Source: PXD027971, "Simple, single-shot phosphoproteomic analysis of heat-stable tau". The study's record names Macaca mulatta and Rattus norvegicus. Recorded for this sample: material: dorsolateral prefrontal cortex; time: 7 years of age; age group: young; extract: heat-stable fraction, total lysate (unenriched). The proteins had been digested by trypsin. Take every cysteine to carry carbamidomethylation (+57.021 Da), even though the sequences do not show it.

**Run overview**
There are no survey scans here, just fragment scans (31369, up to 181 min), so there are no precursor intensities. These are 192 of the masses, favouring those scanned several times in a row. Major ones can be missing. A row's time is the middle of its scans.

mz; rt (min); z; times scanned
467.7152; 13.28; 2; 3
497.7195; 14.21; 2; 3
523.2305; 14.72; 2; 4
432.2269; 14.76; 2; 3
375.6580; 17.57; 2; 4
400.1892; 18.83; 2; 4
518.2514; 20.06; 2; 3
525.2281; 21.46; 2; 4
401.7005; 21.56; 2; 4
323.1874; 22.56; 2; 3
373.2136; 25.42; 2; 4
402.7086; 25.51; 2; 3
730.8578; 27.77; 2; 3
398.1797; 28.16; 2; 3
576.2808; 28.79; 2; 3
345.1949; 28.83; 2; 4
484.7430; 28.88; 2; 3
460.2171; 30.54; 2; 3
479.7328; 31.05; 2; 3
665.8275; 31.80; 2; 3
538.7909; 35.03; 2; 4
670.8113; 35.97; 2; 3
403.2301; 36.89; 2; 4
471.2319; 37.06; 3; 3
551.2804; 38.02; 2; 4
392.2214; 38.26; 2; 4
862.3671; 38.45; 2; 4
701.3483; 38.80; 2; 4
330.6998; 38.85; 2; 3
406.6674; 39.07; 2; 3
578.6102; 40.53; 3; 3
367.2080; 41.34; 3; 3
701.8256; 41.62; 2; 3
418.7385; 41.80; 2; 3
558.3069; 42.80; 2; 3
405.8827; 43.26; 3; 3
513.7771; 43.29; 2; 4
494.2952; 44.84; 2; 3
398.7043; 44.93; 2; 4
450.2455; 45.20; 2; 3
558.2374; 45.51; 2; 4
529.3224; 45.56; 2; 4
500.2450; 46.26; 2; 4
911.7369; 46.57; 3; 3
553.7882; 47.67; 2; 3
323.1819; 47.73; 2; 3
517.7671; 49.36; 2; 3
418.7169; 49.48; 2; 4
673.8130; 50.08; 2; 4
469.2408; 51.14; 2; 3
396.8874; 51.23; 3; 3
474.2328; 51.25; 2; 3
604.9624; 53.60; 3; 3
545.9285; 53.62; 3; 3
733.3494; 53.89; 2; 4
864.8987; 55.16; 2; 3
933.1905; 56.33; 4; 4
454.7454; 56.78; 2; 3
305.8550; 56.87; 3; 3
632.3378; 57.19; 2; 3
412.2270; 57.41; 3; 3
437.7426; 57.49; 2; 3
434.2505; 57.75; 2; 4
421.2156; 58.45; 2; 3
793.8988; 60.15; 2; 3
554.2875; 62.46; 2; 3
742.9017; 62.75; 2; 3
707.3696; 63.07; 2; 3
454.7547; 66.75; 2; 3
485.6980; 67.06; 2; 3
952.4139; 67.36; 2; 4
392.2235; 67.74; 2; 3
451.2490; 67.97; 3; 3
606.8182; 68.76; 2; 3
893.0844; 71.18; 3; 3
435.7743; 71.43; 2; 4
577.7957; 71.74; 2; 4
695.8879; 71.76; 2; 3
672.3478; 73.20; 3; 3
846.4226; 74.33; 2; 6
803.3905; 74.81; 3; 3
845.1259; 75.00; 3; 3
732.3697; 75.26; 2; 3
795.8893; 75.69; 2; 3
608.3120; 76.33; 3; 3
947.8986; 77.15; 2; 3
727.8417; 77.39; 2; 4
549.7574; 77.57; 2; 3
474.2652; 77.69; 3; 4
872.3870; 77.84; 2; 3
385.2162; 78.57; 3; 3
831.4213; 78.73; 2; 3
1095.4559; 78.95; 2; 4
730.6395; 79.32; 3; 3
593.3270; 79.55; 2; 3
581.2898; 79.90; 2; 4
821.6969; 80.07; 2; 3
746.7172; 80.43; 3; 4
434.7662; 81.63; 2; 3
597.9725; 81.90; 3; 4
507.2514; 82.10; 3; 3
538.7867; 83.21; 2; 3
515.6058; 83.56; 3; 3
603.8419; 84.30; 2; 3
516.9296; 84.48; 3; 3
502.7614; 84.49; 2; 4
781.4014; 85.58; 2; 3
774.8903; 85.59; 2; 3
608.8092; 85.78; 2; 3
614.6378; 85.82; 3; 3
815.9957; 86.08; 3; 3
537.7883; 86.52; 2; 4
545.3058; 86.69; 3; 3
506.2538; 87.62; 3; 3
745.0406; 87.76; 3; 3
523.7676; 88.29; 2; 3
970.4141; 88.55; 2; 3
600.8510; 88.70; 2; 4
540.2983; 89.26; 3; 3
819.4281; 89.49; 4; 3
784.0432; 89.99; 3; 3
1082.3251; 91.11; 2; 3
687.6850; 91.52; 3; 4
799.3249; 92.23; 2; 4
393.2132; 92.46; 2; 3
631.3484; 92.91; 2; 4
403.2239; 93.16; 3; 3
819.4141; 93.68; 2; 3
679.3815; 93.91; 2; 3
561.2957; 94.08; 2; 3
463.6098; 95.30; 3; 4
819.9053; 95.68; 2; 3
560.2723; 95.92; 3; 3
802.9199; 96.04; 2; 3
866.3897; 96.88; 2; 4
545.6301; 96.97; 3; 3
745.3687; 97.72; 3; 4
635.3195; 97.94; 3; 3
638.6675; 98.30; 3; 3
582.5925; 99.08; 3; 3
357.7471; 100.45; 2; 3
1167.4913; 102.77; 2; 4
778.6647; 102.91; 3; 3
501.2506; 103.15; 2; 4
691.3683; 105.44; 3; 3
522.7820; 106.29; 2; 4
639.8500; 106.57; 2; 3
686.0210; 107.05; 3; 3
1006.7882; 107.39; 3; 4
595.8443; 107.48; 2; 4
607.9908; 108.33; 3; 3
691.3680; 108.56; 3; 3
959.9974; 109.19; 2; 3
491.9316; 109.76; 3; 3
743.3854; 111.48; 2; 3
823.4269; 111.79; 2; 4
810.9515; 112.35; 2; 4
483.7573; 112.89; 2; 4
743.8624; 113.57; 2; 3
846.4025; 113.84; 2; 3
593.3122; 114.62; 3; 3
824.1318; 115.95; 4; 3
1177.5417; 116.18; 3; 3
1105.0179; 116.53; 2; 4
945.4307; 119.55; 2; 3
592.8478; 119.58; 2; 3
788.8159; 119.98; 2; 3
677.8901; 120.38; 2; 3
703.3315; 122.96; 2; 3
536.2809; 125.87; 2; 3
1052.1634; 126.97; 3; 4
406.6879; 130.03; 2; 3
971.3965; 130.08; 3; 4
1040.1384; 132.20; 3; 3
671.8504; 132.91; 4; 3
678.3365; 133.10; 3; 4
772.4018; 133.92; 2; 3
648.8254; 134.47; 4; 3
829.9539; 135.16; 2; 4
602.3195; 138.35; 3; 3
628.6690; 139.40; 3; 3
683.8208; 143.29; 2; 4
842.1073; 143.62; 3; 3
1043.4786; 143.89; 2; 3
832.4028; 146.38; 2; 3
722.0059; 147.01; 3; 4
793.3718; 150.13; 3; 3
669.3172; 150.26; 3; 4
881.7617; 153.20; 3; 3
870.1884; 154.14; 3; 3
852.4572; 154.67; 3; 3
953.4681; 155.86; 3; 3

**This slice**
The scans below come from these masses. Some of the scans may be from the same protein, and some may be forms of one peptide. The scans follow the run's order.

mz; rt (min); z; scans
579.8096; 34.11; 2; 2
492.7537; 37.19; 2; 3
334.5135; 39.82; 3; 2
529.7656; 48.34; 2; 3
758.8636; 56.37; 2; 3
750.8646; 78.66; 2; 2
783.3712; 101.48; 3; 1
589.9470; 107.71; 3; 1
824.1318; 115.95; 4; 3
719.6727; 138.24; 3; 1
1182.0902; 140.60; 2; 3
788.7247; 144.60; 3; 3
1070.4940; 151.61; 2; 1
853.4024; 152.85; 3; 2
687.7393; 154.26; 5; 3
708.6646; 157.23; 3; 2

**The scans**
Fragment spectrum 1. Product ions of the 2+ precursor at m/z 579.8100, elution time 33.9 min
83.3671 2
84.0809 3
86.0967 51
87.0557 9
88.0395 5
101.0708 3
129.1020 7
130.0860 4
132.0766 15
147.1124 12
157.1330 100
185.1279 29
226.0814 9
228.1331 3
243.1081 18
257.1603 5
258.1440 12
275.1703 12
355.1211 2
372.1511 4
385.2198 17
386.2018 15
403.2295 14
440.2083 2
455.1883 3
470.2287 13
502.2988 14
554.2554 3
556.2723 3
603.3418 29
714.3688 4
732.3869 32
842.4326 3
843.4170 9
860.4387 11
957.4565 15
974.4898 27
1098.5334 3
Annotation: 84.0809 = imm(K-NH3) | 86.0967 = imm(L/I) | 87.0557 = imm(N) | 101.0708 = imm(Q) | 129.1020 = y1-H2O | 130.0860 = y1-NH3 | 147.1124 = y1 | 157.1330 = a2 | 185.1279 = b2 | 228.1331 = internal-IN | 243.1081 = internal-NQ | 257.1603 = y2-H2O | 258.1440 = y2-NH3 | 275.1703 = y2 | 372.1511 = internal-NQE | 385.2198 = y3-H2O | 386.2018 = y3-NH3 | 403.2295 = y3 | 502.2988 = y4 | 556.2723 = b5 | 603.3418 = y5 | 714.3688 = y6-H2O | 732.3869 = y6 | 842.4326 = y7-H2O | 843.4170 = y7-NH3 | 860.4387 = y7 | 957.4565 = y8-NH3 | 974.4898 = y8
Suggested sequence: AINQETVQQK
Assignment confidence: very strong

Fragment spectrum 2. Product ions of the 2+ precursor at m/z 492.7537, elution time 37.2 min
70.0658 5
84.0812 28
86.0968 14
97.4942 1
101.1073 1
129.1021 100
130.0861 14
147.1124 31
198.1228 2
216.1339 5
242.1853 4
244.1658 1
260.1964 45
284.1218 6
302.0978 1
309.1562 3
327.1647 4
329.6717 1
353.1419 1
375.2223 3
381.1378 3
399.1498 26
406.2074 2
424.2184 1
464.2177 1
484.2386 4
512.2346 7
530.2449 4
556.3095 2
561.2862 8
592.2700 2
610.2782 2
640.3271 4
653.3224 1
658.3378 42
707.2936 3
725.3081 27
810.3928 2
Annotation: 70.0658 = imm(P) | 84.0812 = imm(K-NH3) | 86.0968 = imm(L/I) | 101.1073 = imm(K) | 129.1021 = y1-H2O | 130.0861 = y1-NH3 | 147.1124 = y1 | 198.1228 = internal-SK-H2O | 216.1339 = internal-SK | 242.1853 = y2-H2O | 260.1964 = y2 | 284.1218 = internal-PGE | 302.0978 = internal-GED | 309.1562 = b3-H2O | 327.1647 = b3 | 329.6717 = y6++ | 375.2223 = y3 | 399.1498 = internal-PGED | 406.2074 = b4-H2O | 424.2184 = b4 | 484.2386 = p-NH3++ | 512.2346 = internal-PGEDL | 561.2862 = y5 | 592.2700 = b6-H2O | 610.2782 = b6 | 640.3271 = y6-H2O | 658.3378 = y6 | 707.2936 = b7-H2O | 725.3081 = b7
Suggested sequence: (pyro)-QSKPGEDLK
Assignment confidence: very strong

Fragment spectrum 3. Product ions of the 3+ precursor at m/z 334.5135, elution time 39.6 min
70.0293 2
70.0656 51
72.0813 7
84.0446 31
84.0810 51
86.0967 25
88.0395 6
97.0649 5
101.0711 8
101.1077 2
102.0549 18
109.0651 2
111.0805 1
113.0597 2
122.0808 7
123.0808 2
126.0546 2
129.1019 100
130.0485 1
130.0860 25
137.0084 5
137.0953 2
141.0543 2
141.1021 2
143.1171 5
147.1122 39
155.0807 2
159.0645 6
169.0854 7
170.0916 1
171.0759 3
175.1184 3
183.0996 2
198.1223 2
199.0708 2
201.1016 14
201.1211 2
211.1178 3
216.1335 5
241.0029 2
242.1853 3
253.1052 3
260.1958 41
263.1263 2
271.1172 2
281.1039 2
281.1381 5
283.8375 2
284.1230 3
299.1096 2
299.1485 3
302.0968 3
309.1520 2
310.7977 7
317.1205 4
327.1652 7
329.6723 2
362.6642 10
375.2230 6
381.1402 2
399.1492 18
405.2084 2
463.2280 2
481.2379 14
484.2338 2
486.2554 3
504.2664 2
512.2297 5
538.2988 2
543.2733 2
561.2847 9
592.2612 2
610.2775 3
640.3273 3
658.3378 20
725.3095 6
Compared with scan 2, the neutral mass is about 17.03 Da heavier. The peaks in common include scan 2's y1, y2, y3, y5, y6 and y6++.
Annotation: 70.0656 = imm(P) | 84.0446 = imm(E-H2O) | 84.0810 = imm(K-NH3) | 86.0967 = imm(L/I) | 88.0395 = imm(D) | 101.0711 = a1 | 101.1077 = imm(K) | 102.0549 = imm(E) | 129.1019 = y1-H2O | 130.0860 = y1-NH3 | 147.1122 = y1 | 155.0807 = internal-PG | 198.1223 = internal-SK-H2O | 199.0708 = b2-NH3 | 216.1335 = internal-SK | 242.1853 = y2-H2O | 260.1958 = y2 | 284.1230 = internal-PGE | 302.0968 = internal-GED | 327.1652 = b3-NH3 | 329.6723 = y6++ | 362.6642 = b7-H2O++ | 375.2230 = y3 | 399.1492 = internal-PGED | 481.2379 = b5-NH3 | 486.2554 = y4-H2O | 504.2664 = y4 | 512.2297 = internal-PGEDL | 543.2733 = y5-H2O | 561.2847 = y5 | 610.2775 = b6-NH3 | 640.3273 = y6-H2O | 658.3378 = y6 | 725.3095 = b7-NH3
Suggested sequence: QSKPGEDLK
Assignment confidence: very strong

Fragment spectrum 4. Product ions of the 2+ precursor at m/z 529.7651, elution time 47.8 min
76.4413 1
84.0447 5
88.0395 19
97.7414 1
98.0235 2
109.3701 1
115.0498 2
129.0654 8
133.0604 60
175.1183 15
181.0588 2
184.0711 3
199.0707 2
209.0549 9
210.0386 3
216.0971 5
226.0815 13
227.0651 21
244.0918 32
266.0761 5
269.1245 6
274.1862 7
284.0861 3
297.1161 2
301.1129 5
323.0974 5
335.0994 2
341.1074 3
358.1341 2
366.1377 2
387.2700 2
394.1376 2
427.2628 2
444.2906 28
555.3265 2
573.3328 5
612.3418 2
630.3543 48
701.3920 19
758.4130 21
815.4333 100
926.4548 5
Annotation: 84.0447 = imm(E-H2O) | 88.0395 = a1 | 115.0498 = internal-GG | 129.0654 = internal-GA | 175.1183 = y1 | 216.0971 = a2 | 226.0815 = b2-H2O | 227.0651 = b2-NH3 | 244.0918 = b2 | 274.1862 = y2 | 284.0861 = b3-NH3 | 301.1129 = b3 | 341.1074 = b4-NH3 | 358.1341 = b4 | 387.2700 = y3 | 427.2628 = y4-NH3 | 444.2906 = y4 | 555.3265 = y5-H2O | 573.3328 = y5 | 612.3418 = y6-H2O | 630.3543 = y6 | 701.3920 = y7 | 758.4130 = y8 | 815.4333 = y9
Suggested sequence: DQGGAGEGLVR
Assignment confidence: very strong

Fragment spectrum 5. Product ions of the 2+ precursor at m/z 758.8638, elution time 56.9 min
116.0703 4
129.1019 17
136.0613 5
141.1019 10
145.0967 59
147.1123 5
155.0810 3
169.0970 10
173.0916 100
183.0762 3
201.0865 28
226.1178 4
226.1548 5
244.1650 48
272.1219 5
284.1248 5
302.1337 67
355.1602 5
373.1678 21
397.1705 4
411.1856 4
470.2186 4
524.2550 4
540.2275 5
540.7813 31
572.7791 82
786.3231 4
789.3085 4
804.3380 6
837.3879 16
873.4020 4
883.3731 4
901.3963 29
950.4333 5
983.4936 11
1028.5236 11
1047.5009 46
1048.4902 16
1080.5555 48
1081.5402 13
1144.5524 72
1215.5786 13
Annotation: 129.1019 = y1-H2O | 141.1019 = internal-AP-CO | 145.0967 = a2 | 147.1123 = y1 | 155.0810 = b2-H2O | 169.0970 = internal-AP | 173.0916 = b2 | 183.0762 = internal-AE-H2O | 201.0865 = internal-AE | 226.1548 = y2-H2O | 244.1650 = y2 | 272.1219 = internal-AEA | 284.1248 = b3-H2O | 302.1337 = b3 | 355.1602 = b4-H2O | 373.1678 = b4 | 411.1856 = internal-PPSE | 470.2186 = b5 | 524.2550 = y9++ | 540.2275 = internal-PPSEE | 540.7813 = y10-CH4SO++ | 572.7791 = y10++ | 1047.5009 = y9 | 1080.5555 = y10-CH4SO | 1144.5524 = y10 | 1215.5786 = y11
Suggested sequence: TAEAPPSEEM(ox)TLPK
Assignment confidence: very strong

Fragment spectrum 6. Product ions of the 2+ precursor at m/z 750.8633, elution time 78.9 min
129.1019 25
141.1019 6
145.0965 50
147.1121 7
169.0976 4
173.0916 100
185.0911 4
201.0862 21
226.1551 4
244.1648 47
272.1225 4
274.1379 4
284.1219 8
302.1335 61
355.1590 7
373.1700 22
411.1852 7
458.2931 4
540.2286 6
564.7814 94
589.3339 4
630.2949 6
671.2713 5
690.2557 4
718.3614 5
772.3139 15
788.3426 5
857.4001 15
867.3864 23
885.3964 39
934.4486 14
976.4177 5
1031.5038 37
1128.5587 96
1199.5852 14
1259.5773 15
Against scan 5, this peptide measures about 16.00 Da lighter. Recurring here: scan 5's b2, b3, b4, y1 and y2. Moved by the same mass, divided by the ion's charge: scan 5's y9 to 1031.5038, y10 to 1128.5587, y10++ to 564.7814, y11 to 1199.5852.
Annotation: 129.1019 = y1-H2O | 141.1019 = internal-AP-CO | 145.0965 = a2 | 147.1121 = y1 | 169.0976 = internal-AP | 173.0916 = b2 | 185.0911 = internal-PS | 201.0862 = internal-AE | 226.1551 = y2-H2O | 244.1648 = y2 | 272.1225 = internal-AEA | 274.1379 = a3 | 284.1219 = b3-H2O | 302.1335 = b3 | 355.1590 = b4-H2O | 373.1700 = b4 | 411.1852 = internal-PPSE | 458.2931 = y4 | 540.2286 = internal-PPSEE | 564.7814 = y10++ | 589.3339 = y5 | 671.2713 = internal-PPSEEM | 934.4486 = y8 | 1031.5038 = y9 | 1128.5587 = y10 | 1199.5852 = y11
Suggested sequence: TAEAPPSEEMTLPK
Assignment confidence: very strong

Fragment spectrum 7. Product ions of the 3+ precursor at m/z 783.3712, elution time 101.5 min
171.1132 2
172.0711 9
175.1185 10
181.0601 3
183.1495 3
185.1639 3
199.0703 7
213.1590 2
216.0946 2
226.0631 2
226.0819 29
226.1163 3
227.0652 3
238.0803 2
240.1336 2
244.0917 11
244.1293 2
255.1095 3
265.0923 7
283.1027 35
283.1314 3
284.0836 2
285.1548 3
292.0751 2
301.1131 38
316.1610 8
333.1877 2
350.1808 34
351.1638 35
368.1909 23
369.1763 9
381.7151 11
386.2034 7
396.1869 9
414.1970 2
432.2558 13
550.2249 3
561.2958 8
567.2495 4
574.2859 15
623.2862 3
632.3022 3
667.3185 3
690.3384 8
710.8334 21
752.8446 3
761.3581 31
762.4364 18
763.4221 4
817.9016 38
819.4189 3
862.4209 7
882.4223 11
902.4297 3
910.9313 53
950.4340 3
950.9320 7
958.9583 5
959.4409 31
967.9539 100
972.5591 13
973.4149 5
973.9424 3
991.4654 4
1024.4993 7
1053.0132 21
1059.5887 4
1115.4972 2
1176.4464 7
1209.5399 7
Annotation: 171.1132 = internal-GI | 172.0711 = internal-NG | 175.1185 = y1 | 216.0946 = a2 | 226.0819 = b2-H2O | 227.0652 = b2-NH3 | 244.0917 = b2 | 283.1027 = b3-H2O | 284.0836 = b3-NH3 | 285.1548 = internal-NGI | 301.1131 = b3 | 316.1610 = y3-NH3 | 333.1877 = y3 | 386.2034 = a4 | 396.1869 = b4-H2O | 414.1970 = b4 | 432.2558 = y4 | 561.2958 = y5 | 567.2495 = b6-H2O | 574.2859 = y10++ | 623.2862 = y11-NH3++ | 667.3185 = y12++ | 690.3384 = y6 | 710.8334 = y13++ | 752.8446 = y14-NH3++ | 761.3581 = y14++ | 817.9016 = y15++ | 862.4209 = y8 | 882.4223 = y16++ | 910.9313 = y17++ | 959.4409 = y18-NH3++ | 967.9539 = y18++ | 991.4654 = y9 | 1024.4993 = y19++ | 1053.0132 = y20++
Suggested sequence: ENGINGELTSADRETAEEVSAR
Assignment confidence: very strong

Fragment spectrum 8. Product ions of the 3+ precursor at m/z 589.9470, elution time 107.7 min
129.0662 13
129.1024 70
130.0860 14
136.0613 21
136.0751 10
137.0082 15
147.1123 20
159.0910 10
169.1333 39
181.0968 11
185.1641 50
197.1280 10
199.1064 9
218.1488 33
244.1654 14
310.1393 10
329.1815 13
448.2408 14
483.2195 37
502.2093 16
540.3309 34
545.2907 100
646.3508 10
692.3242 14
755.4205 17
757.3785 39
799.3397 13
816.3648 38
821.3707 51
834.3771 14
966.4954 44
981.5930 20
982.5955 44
Annotation: 129.1024 = y1-H2O | 130.0860 = y1-NH3 | 147.1123 = y1 | 159.0910 = imm(W) | 181.0968 = internal-PT-H2O | 199.1064 = internal-PT | 218.1488 = y2 | 329.1815 = y3-H2O | 448.2408 = y4 | 483.2195 = b4-H2O | 545.2907 = y5 | 692.3242 = y6 | 816.3648 = b6-H2O | 821.3707 = y7 | 834.3771 = b6
Suggested sequence: EQKDWFIEM(ox)PTEAK
Assignment confidence: very strong

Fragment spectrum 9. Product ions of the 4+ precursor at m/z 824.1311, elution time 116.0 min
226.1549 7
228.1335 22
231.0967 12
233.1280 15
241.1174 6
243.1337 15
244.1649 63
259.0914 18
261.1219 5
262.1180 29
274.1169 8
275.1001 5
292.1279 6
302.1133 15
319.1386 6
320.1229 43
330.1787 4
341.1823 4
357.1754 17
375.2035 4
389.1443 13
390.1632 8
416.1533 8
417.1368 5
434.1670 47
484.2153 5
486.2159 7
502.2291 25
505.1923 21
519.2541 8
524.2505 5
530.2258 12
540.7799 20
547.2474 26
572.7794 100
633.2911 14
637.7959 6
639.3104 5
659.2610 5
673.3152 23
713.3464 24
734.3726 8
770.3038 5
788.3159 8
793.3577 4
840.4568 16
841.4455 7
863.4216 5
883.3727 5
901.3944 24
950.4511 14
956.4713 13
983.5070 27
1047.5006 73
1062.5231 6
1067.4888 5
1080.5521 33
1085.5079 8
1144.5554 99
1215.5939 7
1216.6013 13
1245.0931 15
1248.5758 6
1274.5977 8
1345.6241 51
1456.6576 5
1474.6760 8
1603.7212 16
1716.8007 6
Relative to scan 5, the neutral mass is about 1776.78 Da heavier. Shared peaks include scan 5's y2, y9, y9++, y10, y10++ and y11.
Annotation: 226.1549 = y2-H2O | 228.1335 = internal-NI | 231.0967 = internal-EE-CO | 233.1280 = internal-PY-CO | 243.1337 = internal-IE | 244.1649 = y2 | 259.0914 = internal-EE | 261.1219 = internal-PY | 262.1180 = internal-FN | 292.1279 = a3 | 302.1133 = b3-H2O | 319.1386 = internal-GFN | 320.1229 = b3 | 341.1823 = internal-DKP | 357.1754 = internal-NIE | 375.2035 = internal-FNI | 390.1632 = internal-EPY | 416.1533 = b4-H2O | 417.1368 = b4-NH3 | 434.1670 = b4 | 486.2159 = internal-NIEE | 505.1923 = internal-PYED | 519.2541 = a5 | 524.2505 = y9++ | 530.2258 = b5-NH3 | 540.7799 = y10-CH4SO++ | 547.2474 = b5 | 572.7794 = y10++ | 633.2911 = internal-PYEDK | 659.2610 = b6-NH3 | 734.3726 = y6 | 788.3159 = b7-NH3 | 863.4216 = y7 | 950.4511 = y8 | 983.5070 = y9-CH4SO | 1047.5006 = y9 | 1080.5521 = y10-CH4SO | 1144.5554 = y10 | 1215.5939 = y11 | 1245.0931 = y22++
Suggested sequence: DGFNIEEPYEDKPDKTAEAPPSEEM(ox)TLPK
Assignment confidence: strong

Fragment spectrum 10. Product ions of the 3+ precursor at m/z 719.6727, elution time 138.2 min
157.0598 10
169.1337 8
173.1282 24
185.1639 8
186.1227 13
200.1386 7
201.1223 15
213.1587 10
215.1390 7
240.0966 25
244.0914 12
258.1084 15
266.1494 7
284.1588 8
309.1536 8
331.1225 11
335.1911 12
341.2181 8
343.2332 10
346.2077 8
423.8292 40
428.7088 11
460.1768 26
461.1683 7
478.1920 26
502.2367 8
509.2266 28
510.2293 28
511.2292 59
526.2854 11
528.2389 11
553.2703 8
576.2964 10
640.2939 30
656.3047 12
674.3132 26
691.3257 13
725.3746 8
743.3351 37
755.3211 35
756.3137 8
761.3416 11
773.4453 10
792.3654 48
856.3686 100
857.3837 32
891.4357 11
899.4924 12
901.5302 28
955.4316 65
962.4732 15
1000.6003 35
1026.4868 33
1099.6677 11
Annotation: 173.1282 = internal-SL-CO | 201.1223 = internal-SL | 240.0966 = internal-EQ-H2O | 244.0914 = b2 | 258.1084 = internal-EQ | 266.1494 = internal-PVS-H2O | 284.1588 = internal-PVS | 331.1225 = b3 | 335.1911 = y3 | 460.1768 = b4-H2O | 461.1683 = b4-NH3 | 478.1920 = b4 | 526.2854 = internal-PVSLE | 553.2703 = y5 | 576.2964 = y6-CH4SO | 640.2939 = y6 | 656.3047 = b6-H2O | 674.3132 = b6 | 691.3257 = y7-CH4SO | 743.3351 = b7-H2O | 755.3211 = y7 | 761.3416 = b7 | 792.3654 = y8-CH4SO | 856.3686 = y8 | 891.4357 = y9-CH4SO | 955.4316 = y9 | 962.4732 = y10-CH4SO | 1026.4868 = y10
Suggested sequence: QDSFPVSLEQAVTDSAM(ox)TSK
Assignment confidence: very strong

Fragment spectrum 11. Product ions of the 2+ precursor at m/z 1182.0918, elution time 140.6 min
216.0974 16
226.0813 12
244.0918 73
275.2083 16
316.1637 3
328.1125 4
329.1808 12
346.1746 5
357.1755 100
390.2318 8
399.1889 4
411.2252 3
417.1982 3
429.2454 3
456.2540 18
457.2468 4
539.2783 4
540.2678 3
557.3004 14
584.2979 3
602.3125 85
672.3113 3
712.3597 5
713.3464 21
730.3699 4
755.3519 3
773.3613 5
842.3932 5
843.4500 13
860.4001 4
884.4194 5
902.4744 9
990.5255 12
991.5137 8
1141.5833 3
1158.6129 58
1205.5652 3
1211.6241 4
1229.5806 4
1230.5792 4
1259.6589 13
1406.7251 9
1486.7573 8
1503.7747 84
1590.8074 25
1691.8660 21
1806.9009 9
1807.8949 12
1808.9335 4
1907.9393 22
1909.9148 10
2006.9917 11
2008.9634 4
Annotation: 216.0974 = a2 | 226.0813 = b2-H2O | 244.0918 = b2 | 275.2083 = y2 | 316.1637 = internal-PAF | 328.1125 = internal-PDD | 329.1808 = a3 | 346.1746 = internal-PFT | 357.1755 = b3 | 390.2318 = y3 | 417.1982 = internal-VTDT | 429.2454 = internal-PAFL | 456.2540 = b4 | 539.2783 = b5-H2O | 540.2678 = b5-NH3 | 557.3004 = b5 | 584.2979 = y5-H2O | 602.3125 = y5 | 672.3113 = b6 | 712.3597 = y6-H2O | 713.3464 = y6-NH3 | 730.3699 = y6 | 755.3519 = b7-H2O | 773.3613 = b7 | 842.3932 = b8-H2O | 843.4500 = y7 | 860.4001 = b8 | 990.5255 = y8 | 1141.5833 = y10-NH3 | 1158.6129 = y10 | 1205.5652 = b11 | 1259.6589 = y11 | 1406.7251 = y12 | 1486.7573 = y13-NH3 | 1503.7747 = y13 | 1590.8074 = y14 | 1691.8660 = y15 | 1806.9009 = y16 | 1807.8949 = y16 isotope | 1907.9393 = y17 | 2006.9917 = y18
Suggested sequence: NEIVTDTSPFTPAFLQPDDKK
Assignment confidence: very strong

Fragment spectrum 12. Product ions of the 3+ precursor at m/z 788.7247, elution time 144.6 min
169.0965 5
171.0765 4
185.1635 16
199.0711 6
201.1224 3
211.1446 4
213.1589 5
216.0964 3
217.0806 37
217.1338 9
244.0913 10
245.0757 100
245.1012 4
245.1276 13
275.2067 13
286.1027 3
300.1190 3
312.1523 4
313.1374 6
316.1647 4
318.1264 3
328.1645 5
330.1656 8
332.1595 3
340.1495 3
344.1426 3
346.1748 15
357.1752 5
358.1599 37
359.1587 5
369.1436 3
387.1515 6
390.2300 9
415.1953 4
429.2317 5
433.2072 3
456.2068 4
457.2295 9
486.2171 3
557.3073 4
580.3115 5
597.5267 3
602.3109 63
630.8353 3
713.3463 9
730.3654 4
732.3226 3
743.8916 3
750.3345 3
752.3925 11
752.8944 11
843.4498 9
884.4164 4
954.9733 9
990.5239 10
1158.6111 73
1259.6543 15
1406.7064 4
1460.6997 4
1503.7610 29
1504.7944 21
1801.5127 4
Relative to scan 11, the neutral mass is about 0.98 Da heavier. Shared peaks include that scan's y5, y6, y7, y8, y10, y11, y12 and y13. Moved by the same mass: that scan's b2 to 245.0757, b3 to 358.1599, b4 to 457.2295.
Annotation: 169.0965 = internal-PA | 185.1635 = internal-IV-CO | 201.1224 = internal-VT | 213.1589 = internal-IV | 217.0806 = a2 | 217.1338 = internal-PF-CO | 245.0757 = b2 | 245.1276 = internal-PF | 275.2067 = y2 | 300.1190 = internal-TDT-H2O | 316.1647 = internal-PAF | 318.1264 = internal-TDT | 328.1645 = internal-PFT-H2O | 330.1656 = a3 | 332.1595 = internal-SPF | 340.1495 = b3-H2O | 346.1748 = internal-PFT | 357.1752 = y6-NH3++ | 358.1599 = b3 | 390.2300 = y3 | 429.2317 = a4 | 433.2072 = internal-TSPF | 456.2068 = internal-PDDK | 457.2295 = b4 | 557.3073 = internal-PAFLQ | 602.3109 = y5 | 713.3463 = y6-NH3 | 730.3654 = y6 | 743.8916 = y13-NH3++ | 752.3925 = y13++ | 752.8944 = y13++ isotope | 843.4498 = y7 | 990.5239 = y8 | 1158.6111 = y10 | 1259.6543 = y11 | 1406.7064 = y12 | 1503.7610 = y13
Suggested sequence: N(deam)EIVTDTSPFTPAFLQPDDKK
Assignment confidence: strong

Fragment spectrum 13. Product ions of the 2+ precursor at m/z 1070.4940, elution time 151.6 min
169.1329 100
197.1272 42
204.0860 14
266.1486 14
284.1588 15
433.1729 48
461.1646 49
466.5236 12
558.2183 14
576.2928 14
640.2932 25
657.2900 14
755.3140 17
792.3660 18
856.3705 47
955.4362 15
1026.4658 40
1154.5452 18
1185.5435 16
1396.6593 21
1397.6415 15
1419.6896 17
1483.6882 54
Against scan 10, the neutral mass is about 17.02 Da lighter. Shared peaks include that scan's y6, y7, y8, y9 and y10. Moved by the same mass: scan 10's b4 to 461.1646, b6 to 657.2900.
Annotation: 169.1329 = internal-PV-CO | 197.1272 = internal-PV | 266.1486 = internal-PVS-H2O | 284.1588 = internal-PVS | 433.1729 = a4 | 461.1646 = b4 | 558.2183 = b5 | 576.2928 = y6-CH4SO | 640.2932 = y6 | 657.2900 = b6 | 755.3140 = y7 | 792.3660 = y8-CH4SO | 856.3705 = y8 | 955.4362 = y9 | 1026.4658 = y10 | 1154.5452 = y11 | 1185.5435 = b11 | 1396.6593 = y13 | 1419.6896 = y14-CH4SO | 1483.6882 = y14
Suggested sequence: (pyro)-QDSFPVSLEQAVTDSAM(ox)TSK
Assignment confidence: very strong

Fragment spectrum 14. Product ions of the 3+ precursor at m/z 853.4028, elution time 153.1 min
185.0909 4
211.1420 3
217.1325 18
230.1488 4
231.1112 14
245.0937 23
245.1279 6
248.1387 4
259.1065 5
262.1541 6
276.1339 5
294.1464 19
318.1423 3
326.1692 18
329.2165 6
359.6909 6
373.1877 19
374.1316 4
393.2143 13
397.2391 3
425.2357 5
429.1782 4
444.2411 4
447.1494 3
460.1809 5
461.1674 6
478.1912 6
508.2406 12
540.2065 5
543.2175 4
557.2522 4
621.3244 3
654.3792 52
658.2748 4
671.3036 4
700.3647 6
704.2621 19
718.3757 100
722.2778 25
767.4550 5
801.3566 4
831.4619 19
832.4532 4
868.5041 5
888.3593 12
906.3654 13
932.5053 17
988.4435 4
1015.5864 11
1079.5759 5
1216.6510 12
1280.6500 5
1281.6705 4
Annotation: 185.0909 = internal-SP | 211.1420 = internal-LP | 217.1325 = internal-PF-CO | 230.1488 = y2-CH4SO | 245.0937 = internal-PM(ox) | 245.1279 = internal-PF | 248.1387 = a2 | 259.1065 = b2-NH3 | 276.1339 = b2 | 294.1464 = y2 | 326.1692 = internal-PLD | 329.2165 = y3-CH4SO | 359.6909 = y6++ | 373.1877 = internal-PFQ | 374.1316 = b3-NH3 | 393.2143 = y3 | 425.2357 = internal-PLDV | 429.1782 = internal-SPM(ox)P | 444.2411 = y4-CH4SO | 447.1494 = internal-DSPM(ox) | 460.1809 = b4-H2O | 461.1674 = b4-NH3 | 478.1912 = b4 | 508.2406 = y4 | 621.3244 = y5 | 654.3792 = y6-CH4SO | 658.2748 = b6-CH4SO | 700.3647 = y6-H2O | 704.2621 = b6-H2O | 718.3757 = y6 | 722.2778 = b6 | 831.4619 = y7 | 868.5041 = y8-CH4SO | 888.3593 = b8-H2O | 906.3654 = b8 | 932.5053 = y8 | 1079.5759 = y9 | 1216.6510 = y12-CH4SO | 1280.6500 = y12
Suggested sequence: QFDSPM(ox)PSPFQGGSFTLPLDVM(ox)K
Assignment confidence: very strong

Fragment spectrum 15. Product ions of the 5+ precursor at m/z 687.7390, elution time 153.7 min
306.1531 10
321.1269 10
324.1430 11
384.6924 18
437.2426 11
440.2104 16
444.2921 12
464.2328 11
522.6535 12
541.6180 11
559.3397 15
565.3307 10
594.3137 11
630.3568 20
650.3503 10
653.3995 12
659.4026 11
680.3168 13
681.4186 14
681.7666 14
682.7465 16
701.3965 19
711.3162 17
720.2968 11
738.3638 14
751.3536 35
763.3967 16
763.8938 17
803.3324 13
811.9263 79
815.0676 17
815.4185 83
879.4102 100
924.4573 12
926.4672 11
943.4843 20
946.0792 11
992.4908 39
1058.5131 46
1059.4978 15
Against scan 4, this peptide measures about 2376.14 Da heavier. Recurring here: that scan's y4, y6 and y7.
Annotation: 306.1531 = b3 | 324.1430 = internal-HW | 440.2104 = b8++ | 444.2921 = y4 | 541.6180 = y16+++ | 565.3307 = internal-PPEIK | 630.3568 = y6 | 650.3503 = y13++ | 680.3168 = b6 | 701.3965 = y7 | 738.3638 = y22+++ | 751.3536 = b7 | 763.3967 = y15++ | 763.8938 = y15++ isotope | 811.9263 = y16++ | 815.0676 = y24+++ | 879.4102 = b8 | 926.4672 = y10-NH3 | 943.4843 = y10 | 992.4908 = b9 | 1058.5131 = y11 | 1059.4978 = b20-H2O++
Suggested sequence: APHWTSAQLTEASAHSHPPEIKDQGGAGEGLVR
Assignment confidence: strong

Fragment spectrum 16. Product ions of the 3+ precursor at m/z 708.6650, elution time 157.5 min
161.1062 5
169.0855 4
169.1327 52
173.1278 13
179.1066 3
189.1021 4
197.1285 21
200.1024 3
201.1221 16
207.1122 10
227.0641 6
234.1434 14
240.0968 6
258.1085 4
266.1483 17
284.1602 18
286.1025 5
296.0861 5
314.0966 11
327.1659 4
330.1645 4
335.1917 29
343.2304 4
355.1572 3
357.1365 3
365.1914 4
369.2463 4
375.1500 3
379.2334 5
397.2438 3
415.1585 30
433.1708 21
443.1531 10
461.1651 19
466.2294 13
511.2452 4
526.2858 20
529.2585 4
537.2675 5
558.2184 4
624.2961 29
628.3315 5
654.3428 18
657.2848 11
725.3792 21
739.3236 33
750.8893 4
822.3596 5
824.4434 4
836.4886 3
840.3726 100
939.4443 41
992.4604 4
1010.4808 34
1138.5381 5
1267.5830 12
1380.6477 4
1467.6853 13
Compared with scan 13, the neutral mass is about 16.00 Da lighter. The peaks in common include that scan's b4, b5 and b6. Moved by the same mass: that scan's y6 to 624.2961, y7 to 739.3236, y8 to 840.3726, y9 to 939.4443, y10 to 1010.4808.
Annotation: 169.1327 = internal-PV-CO | 173.1278 = internal-SL-CO | 197.1285 = internal-PV | 200.1024 = internal-QA | 201.1221 = internal-SL | 227.0641 = b2 | 234.1434 = y2 | 240.0968 = internal-EQ-H2O | 258.1085 = internal-EQ | 266.1483 = internal-PVS-H2O | 284.1602 = internal-PVS | 286.1025 = a3 | 296.0861 = b3-H2O | 314.0966 = b3 | 330.1645 = internal-SLE | 335.1917 = y3 | 375.1500 = internal-TDSA | 397.2438 = internal-PVSL | 433.1708 = a4 | 443.1531 = b4-H2O | 461.1651 = b4 | 466.2294 = y4 | 526.2858 = internal-PVSLE | 537.2675 = y5 | 558.2184 = b5 | 624.2961 = y6 | 654.3428 = internal-PVSLEQ | 657.2848 = b6 | 739.3236 = y7 | 822.3596 = y8-H2O | 840.3726 = y8 | 939.4443 = y9 | 992.4604 = y10-H2O | 1010.4808 = y10 | 1138.5381 = y11 | 1267.5830 = y12 | 1380.6477 = y13 | 1467.6853 = y14
Suggested sequence: (pyro)-QDSFPVSLEQAVTDSAMTSK
Assignment confidence: very strong

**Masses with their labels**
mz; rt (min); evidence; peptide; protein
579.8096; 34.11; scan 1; AINQETVQQK; Microtubule-associated protein (G7N8T0)
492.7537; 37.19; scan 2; (pyro)-QSKPGEDLK; Microtubule-associated protein (G7N8T0)
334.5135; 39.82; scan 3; QSKPGEDLK; Microtubule-associated protein (G7N8T0)
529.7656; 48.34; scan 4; DQGGAGEGLVR; Microtubule-associated protein (G7N8T0)
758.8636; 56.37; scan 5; TAEAPPSEEM(ox)TLPK; Microtubule-associated protein (G7N8T0)
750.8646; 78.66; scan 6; TAEAPPSEEMTLPK; Microtubule-associated protein (G7N8T0)
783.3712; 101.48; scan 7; ENGINGELTSADRETAEEVSAR; Microtubule-associated protein (G7N8T0)
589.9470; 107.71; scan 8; EQKDWFIEM(ox)PTEAK; Microtubule-associated protein (G7N8T0)
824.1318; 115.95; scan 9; DGFNIEEPYEDKPDKTAEAPPSEEM(ox)TLPK; Microtubule-associated protein (G7N8T0)
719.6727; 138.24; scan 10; QDSFPVSLEQAVTDSAM(ox)TSK; Microtubule-associated protein (G7N8T0)
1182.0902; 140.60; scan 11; NEIVTDTSPFTPAFLQPDDKK; Microtubule-associated protein (G7N8T0)
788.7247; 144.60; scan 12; N(deam)EIVTDTSPFTPAFLQPDDKK; Microtubule-associated protein (G7N8T0)
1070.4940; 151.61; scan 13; (pyro)-QDSFPVSLEQAVTDSAM(ox)TSK; Microtubule-associated protein (G7N8T0)
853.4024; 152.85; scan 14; QFDSPM(ox)PSPFQGGSFTLPLDVM(ox)K; Microtubule-associated protein (G7N8T0)
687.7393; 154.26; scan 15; APHWTSAQLTEASAHSHPPEIKDQGGAGEGLVR; Microtubule-associated protein (G7N8T0)
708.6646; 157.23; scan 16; (pyro)-QDSFPVSLEQAVTDSAMTSK; Microtubule-associated protein (G7N8T0)

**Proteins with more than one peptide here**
- Scans 1, 2, 3, 4, 5, 6, 7, 8, 9, 10, 11, 12, 13, 14, 15 and 16: 11 peptides of Microtubule-associated protein (EGK_04746, G7N8T0). These scans cover residues 11-43, 72-93, 185-193, 261-274, 308-351, 364-392, 414-423 and 496-515 of its 1827 residues.